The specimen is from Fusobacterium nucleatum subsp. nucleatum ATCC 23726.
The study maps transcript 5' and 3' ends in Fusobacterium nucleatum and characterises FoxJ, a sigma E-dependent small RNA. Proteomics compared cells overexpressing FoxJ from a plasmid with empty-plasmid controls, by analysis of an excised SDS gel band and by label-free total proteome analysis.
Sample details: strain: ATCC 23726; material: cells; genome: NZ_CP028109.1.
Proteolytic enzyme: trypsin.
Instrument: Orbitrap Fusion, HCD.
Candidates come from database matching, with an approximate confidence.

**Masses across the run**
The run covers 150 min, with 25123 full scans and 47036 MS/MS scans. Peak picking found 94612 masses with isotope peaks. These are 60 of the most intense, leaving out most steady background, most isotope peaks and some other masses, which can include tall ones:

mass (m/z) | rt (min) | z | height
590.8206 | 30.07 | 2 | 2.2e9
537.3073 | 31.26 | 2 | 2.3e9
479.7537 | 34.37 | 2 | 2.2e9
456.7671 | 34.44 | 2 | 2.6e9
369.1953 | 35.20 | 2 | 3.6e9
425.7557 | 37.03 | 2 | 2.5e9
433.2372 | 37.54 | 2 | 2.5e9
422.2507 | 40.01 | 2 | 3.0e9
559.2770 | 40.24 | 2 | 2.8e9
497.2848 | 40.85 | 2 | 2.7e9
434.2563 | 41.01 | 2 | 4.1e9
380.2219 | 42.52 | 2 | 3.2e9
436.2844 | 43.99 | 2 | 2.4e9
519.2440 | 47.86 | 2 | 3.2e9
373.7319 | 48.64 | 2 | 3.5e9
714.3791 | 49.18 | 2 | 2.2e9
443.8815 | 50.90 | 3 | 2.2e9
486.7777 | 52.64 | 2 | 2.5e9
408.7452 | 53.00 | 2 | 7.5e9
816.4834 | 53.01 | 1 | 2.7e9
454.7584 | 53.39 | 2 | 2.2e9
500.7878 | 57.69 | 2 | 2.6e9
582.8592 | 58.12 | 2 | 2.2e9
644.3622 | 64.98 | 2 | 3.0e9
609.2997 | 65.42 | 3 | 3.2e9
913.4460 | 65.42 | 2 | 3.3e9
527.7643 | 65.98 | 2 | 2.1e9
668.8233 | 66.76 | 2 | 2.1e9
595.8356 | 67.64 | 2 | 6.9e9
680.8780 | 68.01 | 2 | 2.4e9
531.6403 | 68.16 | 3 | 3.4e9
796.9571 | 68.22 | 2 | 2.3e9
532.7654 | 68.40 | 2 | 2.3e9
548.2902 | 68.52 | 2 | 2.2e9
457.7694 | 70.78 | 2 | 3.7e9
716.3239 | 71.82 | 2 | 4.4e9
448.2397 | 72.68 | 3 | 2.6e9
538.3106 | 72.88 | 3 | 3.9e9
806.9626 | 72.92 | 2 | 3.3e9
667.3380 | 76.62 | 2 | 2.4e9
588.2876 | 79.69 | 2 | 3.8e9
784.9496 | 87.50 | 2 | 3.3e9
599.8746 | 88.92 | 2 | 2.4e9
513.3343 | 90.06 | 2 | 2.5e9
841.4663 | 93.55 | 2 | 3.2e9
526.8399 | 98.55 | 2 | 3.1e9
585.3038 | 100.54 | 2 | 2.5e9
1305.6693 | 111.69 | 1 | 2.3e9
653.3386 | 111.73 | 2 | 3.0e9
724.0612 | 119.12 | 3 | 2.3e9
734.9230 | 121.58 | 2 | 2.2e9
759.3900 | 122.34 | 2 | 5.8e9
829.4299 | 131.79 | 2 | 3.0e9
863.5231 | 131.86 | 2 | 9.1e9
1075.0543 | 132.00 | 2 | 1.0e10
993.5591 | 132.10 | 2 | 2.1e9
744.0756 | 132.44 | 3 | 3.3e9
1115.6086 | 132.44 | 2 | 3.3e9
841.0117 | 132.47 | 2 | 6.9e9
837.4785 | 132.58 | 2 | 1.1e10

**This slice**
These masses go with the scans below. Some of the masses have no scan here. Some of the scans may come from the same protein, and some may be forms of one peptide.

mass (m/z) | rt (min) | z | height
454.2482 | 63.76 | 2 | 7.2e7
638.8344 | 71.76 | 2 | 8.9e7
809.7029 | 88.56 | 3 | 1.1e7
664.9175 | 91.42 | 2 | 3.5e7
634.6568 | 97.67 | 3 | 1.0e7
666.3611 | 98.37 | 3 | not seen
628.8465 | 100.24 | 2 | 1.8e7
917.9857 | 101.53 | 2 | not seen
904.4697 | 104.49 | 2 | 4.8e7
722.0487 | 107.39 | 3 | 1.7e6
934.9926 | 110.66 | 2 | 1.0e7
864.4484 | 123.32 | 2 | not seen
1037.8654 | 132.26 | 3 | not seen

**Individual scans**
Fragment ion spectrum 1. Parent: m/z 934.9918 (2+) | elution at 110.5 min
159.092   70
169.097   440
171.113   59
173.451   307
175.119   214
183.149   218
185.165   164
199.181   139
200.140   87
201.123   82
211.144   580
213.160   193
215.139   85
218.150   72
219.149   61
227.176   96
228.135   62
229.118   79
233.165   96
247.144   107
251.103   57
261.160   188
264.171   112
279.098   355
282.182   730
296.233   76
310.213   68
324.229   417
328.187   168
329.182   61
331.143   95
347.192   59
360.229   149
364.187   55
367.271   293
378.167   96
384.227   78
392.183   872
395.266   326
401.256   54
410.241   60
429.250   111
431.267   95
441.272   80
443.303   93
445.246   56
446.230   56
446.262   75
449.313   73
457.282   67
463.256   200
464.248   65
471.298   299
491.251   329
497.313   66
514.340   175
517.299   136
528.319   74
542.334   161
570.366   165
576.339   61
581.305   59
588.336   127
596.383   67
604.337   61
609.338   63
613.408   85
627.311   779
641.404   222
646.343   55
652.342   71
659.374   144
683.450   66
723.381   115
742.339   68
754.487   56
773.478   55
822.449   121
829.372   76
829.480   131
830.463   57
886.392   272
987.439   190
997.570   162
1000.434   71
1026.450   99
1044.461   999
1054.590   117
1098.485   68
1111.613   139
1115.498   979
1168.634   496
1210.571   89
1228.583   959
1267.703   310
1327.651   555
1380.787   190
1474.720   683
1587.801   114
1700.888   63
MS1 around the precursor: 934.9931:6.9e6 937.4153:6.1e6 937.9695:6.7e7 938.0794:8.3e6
Assignment: APLIFVLAGTGSDYSTTR
Certainty: confident
From: Serine/threonine protein kinase (HMPREF0397_2114, D5RFX9)
Peak assignments:
169.10 → b_2
175.12 → y_1
183.15 → int(PL-CO)
185.17 → int(VL-CO)
199.18 → int(LI-CO)
211.14 → int(PL)
213.16 → int(VL)
219.15 → int(FV-CO)
227.18 → int(LI)
233.17 → int(IF-CO)
247.14 → int(FV)
251.10 → int(YS)
261.16 → int(IF)
264.17 → b_3-H2O
279.10 → int(DY)
282.18 → b_3
324.23 → int(PLI)
360.23 → int(IFV)
367.27 → a_4
395.27 → b_4
431.27 → int(FVLA)
464.25 → y_4
471.30 → int(PLIF)
514.34 → a_5
542.33 → b_5
570.37 → int(PLIFV)
613.41 → a_6
627.31 → y_5
641.40 → b_6
683.45 → int(PLIFVL)
742.34 → y_6
754.49 → b_7
829.37 → y_7
886.39 → y_8
987.44 → y_9
1026.45 → y_10-H2O
1044.46 → y_10
1115.50 → y_11
1210.57 → y_12-H2O
1228.58 → y_12
1327.65 → y_13
1474.72 → y_14
1587.80 → y_15
1700.89 → y_16

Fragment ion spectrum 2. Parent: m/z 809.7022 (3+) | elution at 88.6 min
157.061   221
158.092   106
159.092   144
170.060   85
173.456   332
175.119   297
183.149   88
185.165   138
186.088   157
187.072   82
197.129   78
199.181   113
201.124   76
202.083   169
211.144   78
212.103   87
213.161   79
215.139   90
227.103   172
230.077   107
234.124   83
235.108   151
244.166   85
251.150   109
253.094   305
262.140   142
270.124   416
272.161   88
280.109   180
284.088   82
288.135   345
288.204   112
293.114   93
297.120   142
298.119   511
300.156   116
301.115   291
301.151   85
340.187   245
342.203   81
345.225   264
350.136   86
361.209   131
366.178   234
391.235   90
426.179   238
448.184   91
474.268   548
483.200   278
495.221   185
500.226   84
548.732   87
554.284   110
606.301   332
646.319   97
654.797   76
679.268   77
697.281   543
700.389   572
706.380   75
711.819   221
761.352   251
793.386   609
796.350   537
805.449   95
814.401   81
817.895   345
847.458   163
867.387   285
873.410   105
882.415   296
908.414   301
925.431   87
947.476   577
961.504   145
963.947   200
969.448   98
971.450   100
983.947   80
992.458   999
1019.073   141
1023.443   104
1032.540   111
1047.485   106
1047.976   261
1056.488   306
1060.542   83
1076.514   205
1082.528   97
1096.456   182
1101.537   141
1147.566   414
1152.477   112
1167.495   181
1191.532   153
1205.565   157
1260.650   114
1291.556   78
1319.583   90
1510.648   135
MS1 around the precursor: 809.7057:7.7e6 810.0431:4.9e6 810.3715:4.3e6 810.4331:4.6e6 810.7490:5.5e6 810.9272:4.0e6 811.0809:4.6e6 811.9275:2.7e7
Assignment: EWQGYELVNREDDFGDEGLR
Certainty: confident
From: Phosphatidylglycerol lysyltransferase C-terminal domain-containing protein (HMPREF0397_2111, D5RFX6)
Peak assignments:
158.09 → y_1-NH3
159.09 → imm. W
175.12 → y_1
288.14 → a_2
288.20 → y_2
298.12 → b_2-H2O
300.16 → int(EGL)
342.20 → int(ELV)
345.23 → y_3
350.14 → int(GYE)
426.18 → b_3-H2O
474.27 → y_4
483.20 → b_4-H2O
646.32 → y_6
654.80 → y_11 2+
711.82 → y_12 2+
761.35 → y_13 2+
793.39 → y_7
817.90 → y_14 2+
873.41 → y_15-H2O 2+
882.42 → y_15 2+
908.41 → y_8
963.95 → y_16 2+
983.95 → y_17-NH3 2+
992.46 → y_17 2+
1023.44 → y_9
1047.49 → y_18-H2O 2+
1047.98 → y_18-NH3 2+
1056.49 → y_18 2+
1152.48 → y_10
1291.56 → y_11-NH3
Probable second peptide in the scan: DFAGHGVGLDLHEEPMIPNYGR (3+, m/z 808.72): y_5 606.30, y_8 947.48, b_10 969.45, b_11 1082.53, y_10 1205.57

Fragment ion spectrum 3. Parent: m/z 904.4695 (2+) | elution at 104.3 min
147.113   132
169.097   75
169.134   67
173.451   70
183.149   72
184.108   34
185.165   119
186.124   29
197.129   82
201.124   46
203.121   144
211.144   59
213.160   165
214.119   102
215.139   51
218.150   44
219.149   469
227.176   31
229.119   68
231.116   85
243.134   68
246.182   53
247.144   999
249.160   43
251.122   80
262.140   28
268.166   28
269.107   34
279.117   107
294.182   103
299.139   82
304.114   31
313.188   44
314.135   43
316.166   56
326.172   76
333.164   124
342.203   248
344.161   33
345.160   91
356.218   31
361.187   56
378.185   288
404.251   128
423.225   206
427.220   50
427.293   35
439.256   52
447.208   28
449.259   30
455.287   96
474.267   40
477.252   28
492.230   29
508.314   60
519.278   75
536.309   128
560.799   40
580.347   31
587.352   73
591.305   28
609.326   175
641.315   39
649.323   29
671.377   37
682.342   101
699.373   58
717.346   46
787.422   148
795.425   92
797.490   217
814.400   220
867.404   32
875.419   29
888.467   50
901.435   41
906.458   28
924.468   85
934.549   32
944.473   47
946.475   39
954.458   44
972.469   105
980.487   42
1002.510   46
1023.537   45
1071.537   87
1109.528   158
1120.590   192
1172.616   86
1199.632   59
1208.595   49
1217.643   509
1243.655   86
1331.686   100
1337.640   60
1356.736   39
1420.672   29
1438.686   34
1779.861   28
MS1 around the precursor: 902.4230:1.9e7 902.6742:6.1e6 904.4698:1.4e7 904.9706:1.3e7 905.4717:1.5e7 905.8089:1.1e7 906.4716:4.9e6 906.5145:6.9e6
Assignment: VFMVNPPVELYDSAVK
Certainty: confident
From: Serine/threonine protein kinase (HMPREF0397_2114, D5RFX9)
Peak assignments:
147.11 → y_1
219.15 → a_2
246.18 → y_2
247.14 → b_2
294.18 → int(PPV)
326.17 → int(PVE)
342.20 → int(VEL)
345.16 → int(MVN)
378.19 → b_3
404.25 → y_4
423.23 → int(PPVE)
439.26 → int(PVEL)
449.26 → a_4
477.25 → b_4
492.23 → int(FMVN)
519.28 → y_5
536.31 → int(PPVEL)
560.80 → y_10 2+
609.33 → y_11 2+
682.34 → y_6
699.37 → int(PPVELY)
717.35 → int(PVELYD)
795.43 → y_7
906.46 → y_8-H2O
924.47 → y_8
1023.54 → y_9
1120.59 → y_10
1199.63 → y_11-H2O
1217.64 → y_11
1331.69 → y_12

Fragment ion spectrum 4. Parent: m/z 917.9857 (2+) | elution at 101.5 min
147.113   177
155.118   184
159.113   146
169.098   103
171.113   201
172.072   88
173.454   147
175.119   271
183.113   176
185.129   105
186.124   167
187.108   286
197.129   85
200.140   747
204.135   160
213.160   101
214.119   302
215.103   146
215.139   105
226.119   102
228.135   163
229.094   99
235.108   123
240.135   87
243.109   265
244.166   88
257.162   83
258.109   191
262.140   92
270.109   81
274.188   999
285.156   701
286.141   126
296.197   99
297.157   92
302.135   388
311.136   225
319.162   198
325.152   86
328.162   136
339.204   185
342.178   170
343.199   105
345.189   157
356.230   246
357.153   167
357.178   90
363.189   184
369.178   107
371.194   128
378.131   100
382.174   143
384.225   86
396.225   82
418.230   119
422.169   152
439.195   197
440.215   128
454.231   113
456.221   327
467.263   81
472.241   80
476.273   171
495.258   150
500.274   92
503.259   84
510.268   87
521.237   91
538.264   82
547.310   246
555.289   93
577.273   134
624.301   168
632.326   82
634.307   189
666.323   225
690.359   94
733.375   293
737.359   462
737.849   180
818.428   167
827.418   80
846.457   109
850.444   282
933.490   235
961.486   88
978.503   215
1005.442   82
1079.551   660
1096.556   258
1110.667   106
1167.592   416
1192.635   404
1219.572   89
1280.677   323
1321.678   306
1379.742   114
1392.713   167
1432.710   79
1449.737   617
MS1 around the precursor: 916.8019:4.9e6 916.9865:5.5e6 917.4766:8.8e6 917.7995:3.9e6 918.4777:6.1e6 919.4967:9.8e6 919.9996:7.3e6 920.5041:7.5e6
Assignment: VNNQVIAYSLGEALTDK
Certainty: confident
From: Phosphatidylglycerol lysyltransferase C-terminal domain-containing protein (HMPREF0397_2111, D5RFX6)
Peak assignments:
147.11 → y_1
186.12 → a_2
214.12 → b_2
258.11 → int(GEA)
262.14 → y_2
311.14 → b_3-NH3
328.16 → b_3
342.18 → int(NQV)
357.15 → int(NNQ)
363.19 → y_3
371.19 → int(LGEA)
439.20 → b_4-NH3
456.22 → b_4
476.27 → y_4
538.26 → b_5-NH3
547.31 → y_5
555.29 → b_5
632.33 → y_12-NH3 2+
733.38 → y_7
846.46 → y_8
933.49 → y_9
1096.56 → y_10
1167.59 → y_11
1280.68 → y_12
1379.74 → y_13
Probable second peptide in the scan: LGNVGAEITQLAYNDVR (2+, m/z 916.98): b_2 171.11, y_1 175.12, y_2 274.19, b_3 285.16, b_4 384.23, y_4 503.26, y_5 666.32, y_6 737.36, y_7 850.44, y_8 978.50, y_9 1079.55, y_10 1192.64, y_11 1321.68, y_12 1392.71, y_13 1449.74

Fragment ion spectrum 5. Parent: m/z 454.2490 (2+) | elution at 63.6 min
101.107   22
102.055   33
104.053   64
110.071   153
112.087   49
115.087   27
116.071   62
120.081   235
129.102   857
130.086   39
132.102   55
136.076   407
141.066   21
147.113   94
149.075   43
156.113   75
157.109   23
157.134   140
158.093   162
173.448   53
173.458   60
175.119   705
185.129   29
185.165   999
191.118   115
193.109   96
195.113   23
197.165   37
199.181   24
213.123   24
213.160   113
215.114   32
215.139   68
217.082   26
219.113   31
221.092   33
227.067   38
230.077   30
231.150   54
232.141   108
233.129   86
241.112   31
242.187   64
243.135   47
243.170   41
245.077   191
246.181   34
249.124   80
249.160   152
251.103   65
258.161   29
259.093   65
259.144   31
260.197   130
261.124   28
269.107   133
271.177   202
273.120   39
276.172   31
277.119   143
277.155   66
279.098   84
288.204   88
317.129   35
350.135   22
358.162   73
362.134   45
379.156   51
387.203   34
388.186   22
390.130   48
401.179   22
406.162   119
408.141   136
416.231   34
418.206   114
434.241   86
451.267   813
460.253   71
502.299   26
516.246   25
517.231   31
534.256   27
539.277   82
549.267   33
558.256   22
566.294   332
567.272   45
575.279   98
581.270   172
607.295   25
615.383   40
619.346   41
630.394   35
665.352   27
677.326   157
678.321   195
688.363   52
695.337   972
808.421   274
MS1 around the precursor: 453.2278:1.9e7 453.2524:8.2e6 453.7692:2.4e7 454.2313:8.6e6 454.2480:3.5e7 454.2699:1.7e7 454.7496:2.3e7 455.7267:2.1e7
Assignment: VIEDYLR
Certainty: confident
From: Serine/threonine protein kinase (HMPREF0397_2114, D5RFX9)
Peak assignments:
102.06 → imm. E
112.09 → imm. R-NH3
136.08 → imm. Y
157.11 → y_1-H2O
158.09 → y_1-NH3
175.12 → y_1
185.17 → a_2
213.16 → b_2
215.14 → int(IE-CO)
217.08 → int(ED-CO)
227.07 → int(ED-H2O)
243.14 → int(IE)
245.08 → int(ED)
249.16 → int(YL-CO)
251.10 → int(DY-CO)
271.18 → y_2-NH3
277.16 → int(YL)
279.10 → int(DY)
288.20 → y_2
358.16 → int(IED)
390.13 → int(EDY-H2O)
408.14 → int(EDY)
434.24 → y_3-NH3
451.27 → y_3
549.27 → y_4-NH3
566.29 → y_4
677.33 → y_5-H2O
695.34 → y_5
808.42 → y_6

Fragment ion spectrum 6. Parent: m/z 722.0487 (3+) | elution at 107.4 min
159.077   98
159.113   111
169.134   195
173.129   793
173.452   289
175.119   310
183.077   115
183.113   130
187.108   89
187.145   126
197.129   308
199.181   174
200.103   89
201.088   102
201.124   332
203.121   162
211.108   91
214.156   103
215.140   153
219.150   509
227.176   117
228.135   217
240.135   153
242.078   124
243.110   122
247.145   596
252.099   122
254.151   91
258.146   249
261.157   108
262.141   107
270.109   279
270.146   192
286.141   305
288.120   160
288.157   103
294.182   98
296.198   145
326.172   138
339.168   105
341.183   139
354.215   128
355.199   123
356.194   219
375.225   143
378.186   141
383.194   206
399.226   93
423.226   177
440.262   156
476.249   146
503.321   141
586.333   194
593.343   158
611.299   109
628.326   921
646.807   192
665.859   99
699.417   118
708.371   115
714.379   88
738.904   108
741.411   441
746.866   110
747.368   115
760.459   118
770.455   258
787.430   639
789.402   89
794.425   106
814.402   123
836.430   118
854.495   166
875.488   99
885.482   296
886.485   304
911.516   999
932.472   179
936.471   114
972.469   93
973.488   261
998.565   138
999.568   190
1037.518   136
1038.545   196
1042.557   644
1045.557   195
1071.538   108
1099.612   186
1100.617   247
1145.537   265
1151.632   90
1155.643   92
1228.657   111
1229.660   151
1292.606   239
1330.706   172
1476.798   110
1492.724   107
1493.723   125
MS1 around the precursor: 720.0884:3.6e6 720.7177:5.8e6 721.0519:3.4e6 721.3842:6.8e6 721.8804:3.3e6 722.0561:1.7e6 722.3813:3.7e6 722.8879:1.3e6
Against scan 3, the neutral mass is about 356.20 Da heavier. The peaks in common include that scan's b_2 and b_3. Moved by the same mass: that scan's y_1 to 503.32 (y_4 here), y_4 to 760.46 (y_7 here), y_5 to 875.49 (y_8 here), y_6 to 1038.55 (y_9 here), y_7 to 1151.63 (y_10 here).
Assignment: VFMVNPPVELYDSAVKLDK
Certainty: confident
From: Serine/threonine protein kinase (HMPREF0397_2114, D5RFX9)
Peak assignments:
219.15 → a_2
247.15 → b_2
262.14 → y_2
375.23 → y_3
378.19 → b_3
503.32 → y_4
738.90 → y_13 2+
760.46 → y_7
787.43 → y_14 2+
875.49 → y_8
1038.55 → y_9
1151.63 → y_10
1476.80 → y_13
Probable second peptide in the scan: EASLMGLLPC(+57.02)PVR (2+, m/z 721.88): y_1 175.12, b_2 201.09, b_3 288.12, y_5 628.33, y_6 741.41, y_7 854.50, y_8 911.52, y_9 1042.56, y_10 1155.64

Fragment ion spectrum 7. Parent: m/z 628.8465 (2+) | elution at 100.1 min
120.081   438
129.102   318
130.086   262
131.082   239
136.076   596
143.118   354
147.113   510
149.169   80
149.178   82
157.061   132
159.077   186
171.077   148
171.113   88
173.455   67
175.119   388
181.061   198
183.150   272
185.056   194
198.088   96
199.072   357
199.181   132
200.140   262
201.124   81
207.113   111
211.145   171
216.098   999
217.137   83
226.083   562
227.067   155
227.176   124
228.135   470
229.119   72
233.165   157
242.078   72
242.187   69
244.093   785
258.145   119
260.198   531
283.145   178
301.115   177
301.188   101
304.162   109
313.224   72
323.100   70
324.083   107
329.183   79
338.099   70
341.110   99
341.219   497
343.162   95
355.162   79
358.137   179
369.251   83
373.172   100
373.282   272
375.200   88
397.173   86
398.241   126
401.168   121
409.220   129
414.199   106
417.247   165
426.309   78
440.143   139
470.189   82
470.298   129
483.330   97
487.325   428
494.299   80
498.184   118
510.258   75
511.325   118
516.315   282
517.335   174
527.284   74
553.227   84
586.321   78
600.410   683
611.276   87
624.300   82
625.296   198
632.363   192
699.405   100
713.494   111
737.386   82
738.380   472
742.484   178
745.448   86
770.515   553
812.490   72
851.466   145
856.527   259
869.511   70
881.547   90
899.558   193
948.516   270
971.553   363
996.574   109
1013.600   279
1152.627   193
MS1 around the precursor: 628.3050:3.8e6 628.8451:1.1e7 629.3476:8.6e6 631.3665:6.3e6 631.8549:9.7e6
Assignment: NENEGILNLLK
Certainty: confident
From: Phosphatidylglycerol lysyltransferase C-terminal domain-containing protein (HMPREF0397_2111, D5RFX6)
Peak assignments:
129.10 → y_1-H2O
130.09 → y_1-NH3
147.11 → y_1
216.10 → a_2
226.08 → b_2-H2O
227.07 → b_2-NH3
242.19 → y_2-H2O
244.09 → b_2
260.20 → y_2
301.12 → int(NEG)
341.11 → b_3-NH3
341.22 → int(ILN)
358.14 → b_3
373.28 → y_3
398.24 → int(GILN)
414.20 → int(NEGI)
470.30 → y_4-NH3
487.33 → y_4
600.41 → y_5
713.49 → y_6
770.52 → y_7
881.55 → y_8-H2O
899.56 → y_8
996.57 → y_9-NH3
1013.60 → y_9

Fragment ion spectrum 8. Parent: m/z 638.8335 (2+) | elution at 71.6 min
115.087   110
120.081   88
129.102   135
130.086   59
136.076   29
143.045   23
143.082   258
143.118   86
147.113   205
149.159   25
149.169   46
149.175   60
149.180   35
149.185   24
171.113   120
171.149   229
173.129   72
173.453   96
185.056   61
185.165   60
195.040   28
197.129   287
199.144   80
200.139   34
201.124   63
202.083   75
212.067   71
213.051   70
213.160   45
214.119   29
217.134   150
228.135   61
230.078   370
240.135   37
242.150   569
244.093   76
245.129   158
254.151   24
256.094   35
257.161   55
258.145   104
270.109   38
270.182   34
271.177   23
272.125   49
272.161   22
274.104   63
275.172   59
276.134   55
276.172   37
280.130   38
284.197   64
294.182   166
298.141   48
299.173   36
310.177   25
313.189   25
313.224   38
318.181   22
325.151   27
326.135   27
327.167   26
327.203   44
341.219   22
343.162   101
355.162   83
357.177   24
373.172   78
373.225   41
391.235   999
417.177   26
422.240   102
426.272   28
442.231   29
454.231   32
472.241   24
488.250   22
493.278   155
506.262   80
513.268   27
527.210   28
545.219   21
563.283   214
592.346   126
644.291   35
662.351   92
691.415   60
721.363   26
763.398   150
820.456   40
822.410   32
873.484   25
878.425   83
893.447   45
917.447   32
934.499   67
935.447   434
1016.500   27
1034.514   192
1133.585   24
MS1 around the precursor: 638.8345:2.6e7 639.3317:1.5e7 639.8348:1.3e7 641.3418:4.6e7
Assignment: DNINEVVAFQK
Certainty: confident
From: Phosphatidylglycerol lysyltransferase C-terminal domain-containing protein (HMPREF0397_2111, D5RFX6)
Peak assignments:
120.08 → imm. F
129.10 → y_1-H2O
130.09 → y_1-NH3
147.11 → y_1
202.08 → a_2
212.07 → b_2-H2O
213.05 → b_2-NH3
230.08 → b_2
257.16 → y_2-H2O
258.15 → y_2-NH3
270.18 → int(VVA)
275.17 → y_2
318.18 → int(VAF)
325.15 → b_3-H2O
326.14 → b_3-NH3
343.16 → b_3
357.18 → int(INE)
422.24 → y_3
442.23 → int(NEVV)
493.28 → y_4
592.35 → y_5
691.42 → y_6
820.46 → y_7
934.50 → y_8
Probable second peptide in the scan: AAVVGDTVGDPFK (2+, m/z 638.33): b_2 143.08, b_3 242.15, y_2 294.18, b_4 341.22, y_3 391.24, y_4 506.26, b_6 513.27, y_5 563.28, y_6 662.35, y_7 763.40, y_8 878.43, y_9 935.45, y_10 1034.51, y_11 1133.59

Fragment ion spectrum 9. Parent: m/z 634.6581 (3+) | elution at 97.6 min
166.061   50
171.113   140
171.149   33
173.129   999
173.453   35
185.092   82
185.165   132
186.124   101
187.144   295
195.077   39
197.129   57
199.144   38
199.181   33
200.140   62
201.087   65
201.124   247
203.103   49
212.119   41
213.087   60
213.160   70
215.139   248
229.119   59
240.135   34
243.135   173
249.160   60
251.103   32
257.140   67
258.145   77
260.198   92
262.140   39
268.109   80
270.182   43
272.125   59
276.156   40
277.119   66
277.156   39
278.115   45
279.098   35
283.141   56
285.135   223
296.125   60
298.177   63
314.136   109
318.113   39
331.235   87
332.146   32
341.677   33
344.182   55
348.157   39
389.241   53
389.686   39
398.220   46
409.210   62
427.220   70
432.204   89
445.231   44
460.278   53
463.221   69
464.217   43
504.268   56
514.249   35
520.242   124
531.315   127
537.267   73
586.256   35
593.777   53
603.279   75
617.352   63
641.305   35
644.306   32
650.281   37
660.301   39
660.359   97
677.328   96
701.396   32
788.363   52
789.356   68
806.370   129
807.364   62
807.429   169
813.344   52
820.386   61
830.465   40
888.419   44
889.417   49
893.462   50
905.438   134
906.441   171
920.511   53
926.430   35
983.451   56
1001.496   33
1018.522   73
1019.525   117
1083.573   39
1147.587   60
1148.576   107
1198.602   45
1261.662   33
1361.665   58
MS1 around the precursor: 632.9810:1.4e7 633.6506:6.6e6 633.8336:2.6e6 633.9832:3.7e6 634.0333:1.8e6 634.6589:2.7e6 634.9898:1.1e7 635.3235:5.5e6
Assignment: FHFLHENFNVLDLEK
Certainty: probable
From: Aldoketomutase (gloA3, D5RBZ1)
Peak assignments:
257.14 → a_2
258.15 → y_2-H2O
276.16 → y_2
285.14 → b_2
341.68 → b_5 2+
389.24 → y_3
432.20 → b_3
463.22 → b_7 2+
504.27 → y_4
593.78 → b_9 2+
617.35 → y_5
830.47 → y_7
Probable second peptide in the scan: VAADGKYDYIFEAEALK (3+, m/z 634.99): b_2 171.11, y_2 260.20, y_3 331.24, y_4 460.28, y_5 531.32, y_6 660.36, y_7 807.43, b_8 820.39, y_8 920.51, b_9 983.45, y_9 1083.57, y_10 1198.60, y_11 1361.67

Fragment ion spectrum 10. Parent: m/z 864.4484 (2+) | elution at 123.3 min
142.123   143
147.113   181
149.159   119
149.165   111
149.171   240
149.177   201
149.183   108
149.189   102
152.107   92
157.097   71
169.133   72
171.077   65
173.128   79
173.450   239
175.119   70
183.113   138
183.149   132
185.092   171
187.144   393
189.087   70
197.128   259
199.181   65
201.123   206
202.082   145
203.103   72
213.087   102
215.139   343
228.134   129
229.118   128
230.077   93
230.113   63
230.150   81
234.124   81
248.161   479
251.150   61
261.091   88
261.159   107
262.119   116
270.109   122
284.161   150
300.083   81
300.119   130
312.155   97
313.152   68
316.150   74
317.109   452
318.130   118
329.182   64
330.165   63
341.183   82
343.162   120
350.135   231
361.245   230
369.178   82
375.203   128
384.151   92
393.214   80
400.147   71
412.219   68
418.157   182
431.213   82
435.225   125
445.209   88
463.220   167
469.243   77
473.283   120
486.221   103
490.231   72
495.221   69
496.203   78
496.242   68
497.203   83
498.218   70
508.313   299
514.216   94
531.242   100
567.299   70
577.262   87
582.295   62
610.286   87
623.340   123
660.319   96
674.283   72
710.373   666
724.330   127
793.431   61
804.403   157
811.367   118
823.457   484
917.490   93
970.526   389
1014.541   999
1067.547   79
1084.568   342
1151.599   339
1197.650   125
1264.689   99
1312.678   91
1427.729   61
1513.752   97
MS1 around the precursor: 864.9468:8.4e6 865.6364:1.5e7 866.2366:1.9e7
Assignment: LTSNDLNFISDFITK
Certainty: confident
From: Serine/threonine protein kinase (HMPREF0397_2114, D5RFX9)
Peak assignments:
147.11 → y_1
187.14 → a_2
197.13 → b_2-H2O
215.14 → b_2
230.15 → y_2-H2O
248.16 → y_2
284.16 → b_3-H2O
316.15 → int(ISD)
317.11 → int(SND)
343.16 → int(NDL)
350.14 → int(SDF)
361.25 → y_3
375.20 → int(LNF)
418.16 → int(TSND)
463.22 → int(FISD)
490.23 → int(DLNF)
508.31 → y_4
514.22 → b_5-NH3
531.24 → b_5
623.34 → y_5
710.37 → y_6
823.46 → y_7
970.53 → y_8
1067.55 → y_9-NH3
1084.57 → y_9
1197.65 → y_10
1312.68 → y_11
1513.75 → y_13

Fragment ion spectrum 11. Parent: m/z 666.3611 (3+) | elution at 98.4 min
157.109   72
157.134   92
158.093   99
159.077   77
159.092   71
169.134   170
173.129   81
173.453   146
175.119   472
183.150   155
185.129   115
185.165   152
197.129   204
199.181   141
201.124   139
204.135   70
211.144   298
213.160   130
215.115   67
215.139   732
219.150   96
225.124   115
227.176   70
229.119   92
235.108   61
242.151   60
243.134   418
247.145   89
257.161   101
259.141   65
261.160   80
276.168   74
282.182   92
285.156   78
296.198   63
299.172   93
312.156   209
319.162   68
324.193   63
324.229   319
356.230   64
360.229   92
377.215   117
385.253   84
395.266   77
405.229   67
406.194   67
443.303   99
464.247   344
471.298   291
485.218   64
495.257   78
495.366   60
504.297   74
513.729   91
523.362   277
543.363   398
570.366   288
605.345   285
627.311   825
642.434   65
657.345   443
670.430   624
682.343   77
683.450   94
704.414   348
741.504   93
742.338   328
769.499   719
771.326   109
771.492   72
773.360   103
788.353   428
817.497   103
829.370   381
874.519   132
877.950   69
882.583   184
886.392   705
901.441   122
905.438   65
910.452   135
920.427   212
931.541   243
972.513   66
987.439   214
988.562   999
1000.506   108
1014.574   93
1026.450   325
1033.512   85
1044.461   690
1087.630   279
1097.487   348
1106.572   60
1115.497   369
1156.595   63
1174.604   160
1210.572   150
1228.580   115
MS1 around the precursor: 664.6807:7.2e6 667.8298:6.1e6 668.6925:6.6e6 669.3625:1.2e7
Compared with scan 1, the neutral mass is about 128.09 Da heavier. Shared peaks include scan 1's y_5, y_6, y_7, y_8, y_9, y_10, y_11 and y_12. Shifted by that mass: scan 1's b_4 to 523.36 (b_5 here), b_5 to 670.43 (b_6 here), b_6 to 769.50 (b_7 here), b_7 to 882.58 (b_8 here).
Assignment: KAPLIFVLAGTGSDYSTTR
Certainty: confident
From: Serine/threonine protein kinase (HMPREF0397_2114, D5RFX9)
Peak assignments:
157.11 → y_1-H2O
157.13 → int(LA-CO)
158.09 → y_1-NH3
159.08 → int(GT)
175.12 → y_1
183.15 → int(PL-CO)
185.13 → int(LA)
185.17 → int(VL-CO)
197.13 → b_4-NH3 2+
199.18 → int(LI-CO)
211.14 → int(PL)
213.16 → int(VL)
219.15 → int(FV-CO)
227.18 → int(LI)
242.15 → int(LAG)
247.15 → int(FV)
259.14 → y_2-NH3
261.16 → int(IF)
276.17 → y_2
282.18 → int(APL)
324.23 → int(PLI)
360.23 → int(IFV)
377.22 → y_3
385.25 → b_7 2+
395.27 → int(APLI)
464.25 → y_4
471.30 → int(PLIF)
485.22 → y_9-H2O 2+
495.37 → a_5
513.73 → y_10-H2O 2+
523.36 → b_5
570.37 → int(PLIFV)
627.31 → y_5
642.43 → a_6
670.43 → b_6
683.45 → int(PLIFVL)
741.50 → a_7
742.34 → y_6
769.50 → b_7
829.37 → y_7
882.58 → b_8
886.39 → y_8
987.44 → y_9
1026.45 → y_10-H2O
1044.46 → y_10
1097.49 → y_11-H2O
1115.50 → y_11
1210.57 → y_12-H2O
1228.58 → y_12
Probable second peptide in the scan: RC(+57.02)GWLDLVVGR (2+, m/z 665.86): y_5 543.36, b_6 788.35, b_7 901.44, b_8 1000.51, y_9 1014.57, b_10 1156.60, y_10 1174.60

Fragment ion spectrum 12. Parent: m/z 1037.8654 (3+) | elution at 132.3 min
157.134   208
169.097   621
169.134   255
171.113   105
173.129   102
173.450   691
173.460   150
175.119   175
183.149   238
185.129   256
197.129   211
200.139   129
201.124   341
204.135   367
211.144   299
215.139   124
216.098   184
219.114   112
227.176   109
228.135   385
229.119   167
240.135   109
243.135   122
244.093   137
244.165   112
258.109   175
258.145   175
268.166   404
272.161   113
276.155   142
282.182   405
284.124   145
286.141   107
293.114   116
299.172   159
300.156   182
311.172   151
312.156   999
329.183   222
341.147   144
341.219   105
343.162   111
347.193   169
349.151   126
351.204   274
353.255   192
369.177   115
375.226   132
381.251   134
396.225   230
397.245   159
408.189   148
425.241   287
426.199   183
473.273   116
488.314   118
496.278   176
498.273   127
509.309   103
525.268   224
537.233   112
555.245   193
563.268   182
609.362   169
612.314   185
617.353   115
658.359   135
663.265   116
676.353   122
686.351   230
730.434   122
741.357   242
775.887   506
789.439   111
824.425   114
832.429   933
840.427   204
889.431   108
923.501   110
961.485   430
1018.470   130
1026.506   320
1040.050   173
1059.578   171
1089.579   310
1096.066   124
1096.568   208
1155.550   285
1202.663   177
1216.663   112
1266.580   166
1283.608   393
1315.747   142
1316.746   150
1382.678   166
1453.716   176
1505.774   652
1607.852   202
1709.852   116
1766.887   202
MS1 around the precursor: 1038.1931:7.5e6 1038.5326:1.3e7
Assignment: GGLTNEYANIGAETIYEIIKGDILSEAEK
Certainty: confident
From: Serine/threonine protein kinase (HMPREF0397_2114, D5RFX9)
Peak assignments:
200.14 → a_3
228.14 → b_3
258.15 → y_2-H2O
276.16 → y_2
311.17 → b_4-H2O
329.18 → b_4
347.19 → y_3
426.20 → b_5-NH3
555.25 → b_6-NH3
563.27 → y_5
676.35 → y_6
789.44 → y_7
961.49 → y_9
1040.05 → y_19 2+
1089.58 → y_10
1202.66 → y_11
1315.75 → y_12
1316.75 → y_12 isotope
1607.85 → y_14

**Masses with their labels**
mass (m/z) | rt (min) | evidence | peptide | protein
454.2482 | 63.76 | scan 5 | VIEDYLR | Serine/threonine protein kinase (D5RFX9)
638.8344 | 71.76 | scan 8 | DNINEVVAFQK | Phosphatidylglycerol lysyltransferase C-terminal domain-containing protein (D5RFX6)
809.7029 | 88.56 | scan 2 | EWQGYELVNREDDFGDEGLR | Phosphatidylglycerol lysyltransferase C-terminal domain-containing protein (D5RFX6)
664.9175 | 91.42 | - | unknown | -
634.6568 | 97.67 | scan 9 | FHFLHENFNVLDLEK | gloA3
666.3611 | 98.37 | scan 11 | KAPLIFVLAGTGSDYSTTR | Serine/threonine protein kinase (D5RFX9)
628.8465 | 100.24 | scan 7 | NENEGILNLLK | Phosphatidylglycerol lysyltransferase C-terminal domain-containing protein (D5RFX6)
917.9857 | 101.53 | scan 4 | VNNQVIAYSLGEALTDK | Phosphatidylglycerol lysyltransferase C-terminal domain-containing protein (D5RFX6)
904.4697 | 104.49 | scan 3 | VFMVNPPVELYDSAVK | Serine/threonine protein kinase (D5RFX9)
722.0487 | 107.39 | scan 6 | VFMVNPPVELYDSAVKLDK | Serine/threonine protein kinase (D5RFX9)
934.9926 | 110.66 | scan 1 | APLIFVLAGTGSDYSTTR | Serine/threonine protein kinase (D5RFX9)
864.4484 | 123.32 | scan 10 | LTSNDLNFISDFITK | Serine/threonine protein kinase (D5RFX9)
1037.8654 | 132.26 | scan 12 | GGLTNEYANIGAETIYEIIKGDILSEAEK | Serine/threonine protein kinase (D5RFX9)

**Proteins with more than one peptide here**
- Scans 1, 3, 5, 6, 10, 11 and 12: 7 peptides of Serine/threonine protein kinase (HMPREF0397_2114, D5RFX9). These scans cover residues 84-102, 198-216, 242-270, 280-294 and 355-361 of its 427 residues.
- Scans 2, 4, 7 and 8: 4 peptides of Phosphatidylglycerol lysyltransferase C-terminal domain-containing protein (HMPREF0397_2111, D5RFX6). These scans cover residues 156-166, 182-192, 206-222 and 250-269 of its 290 residues.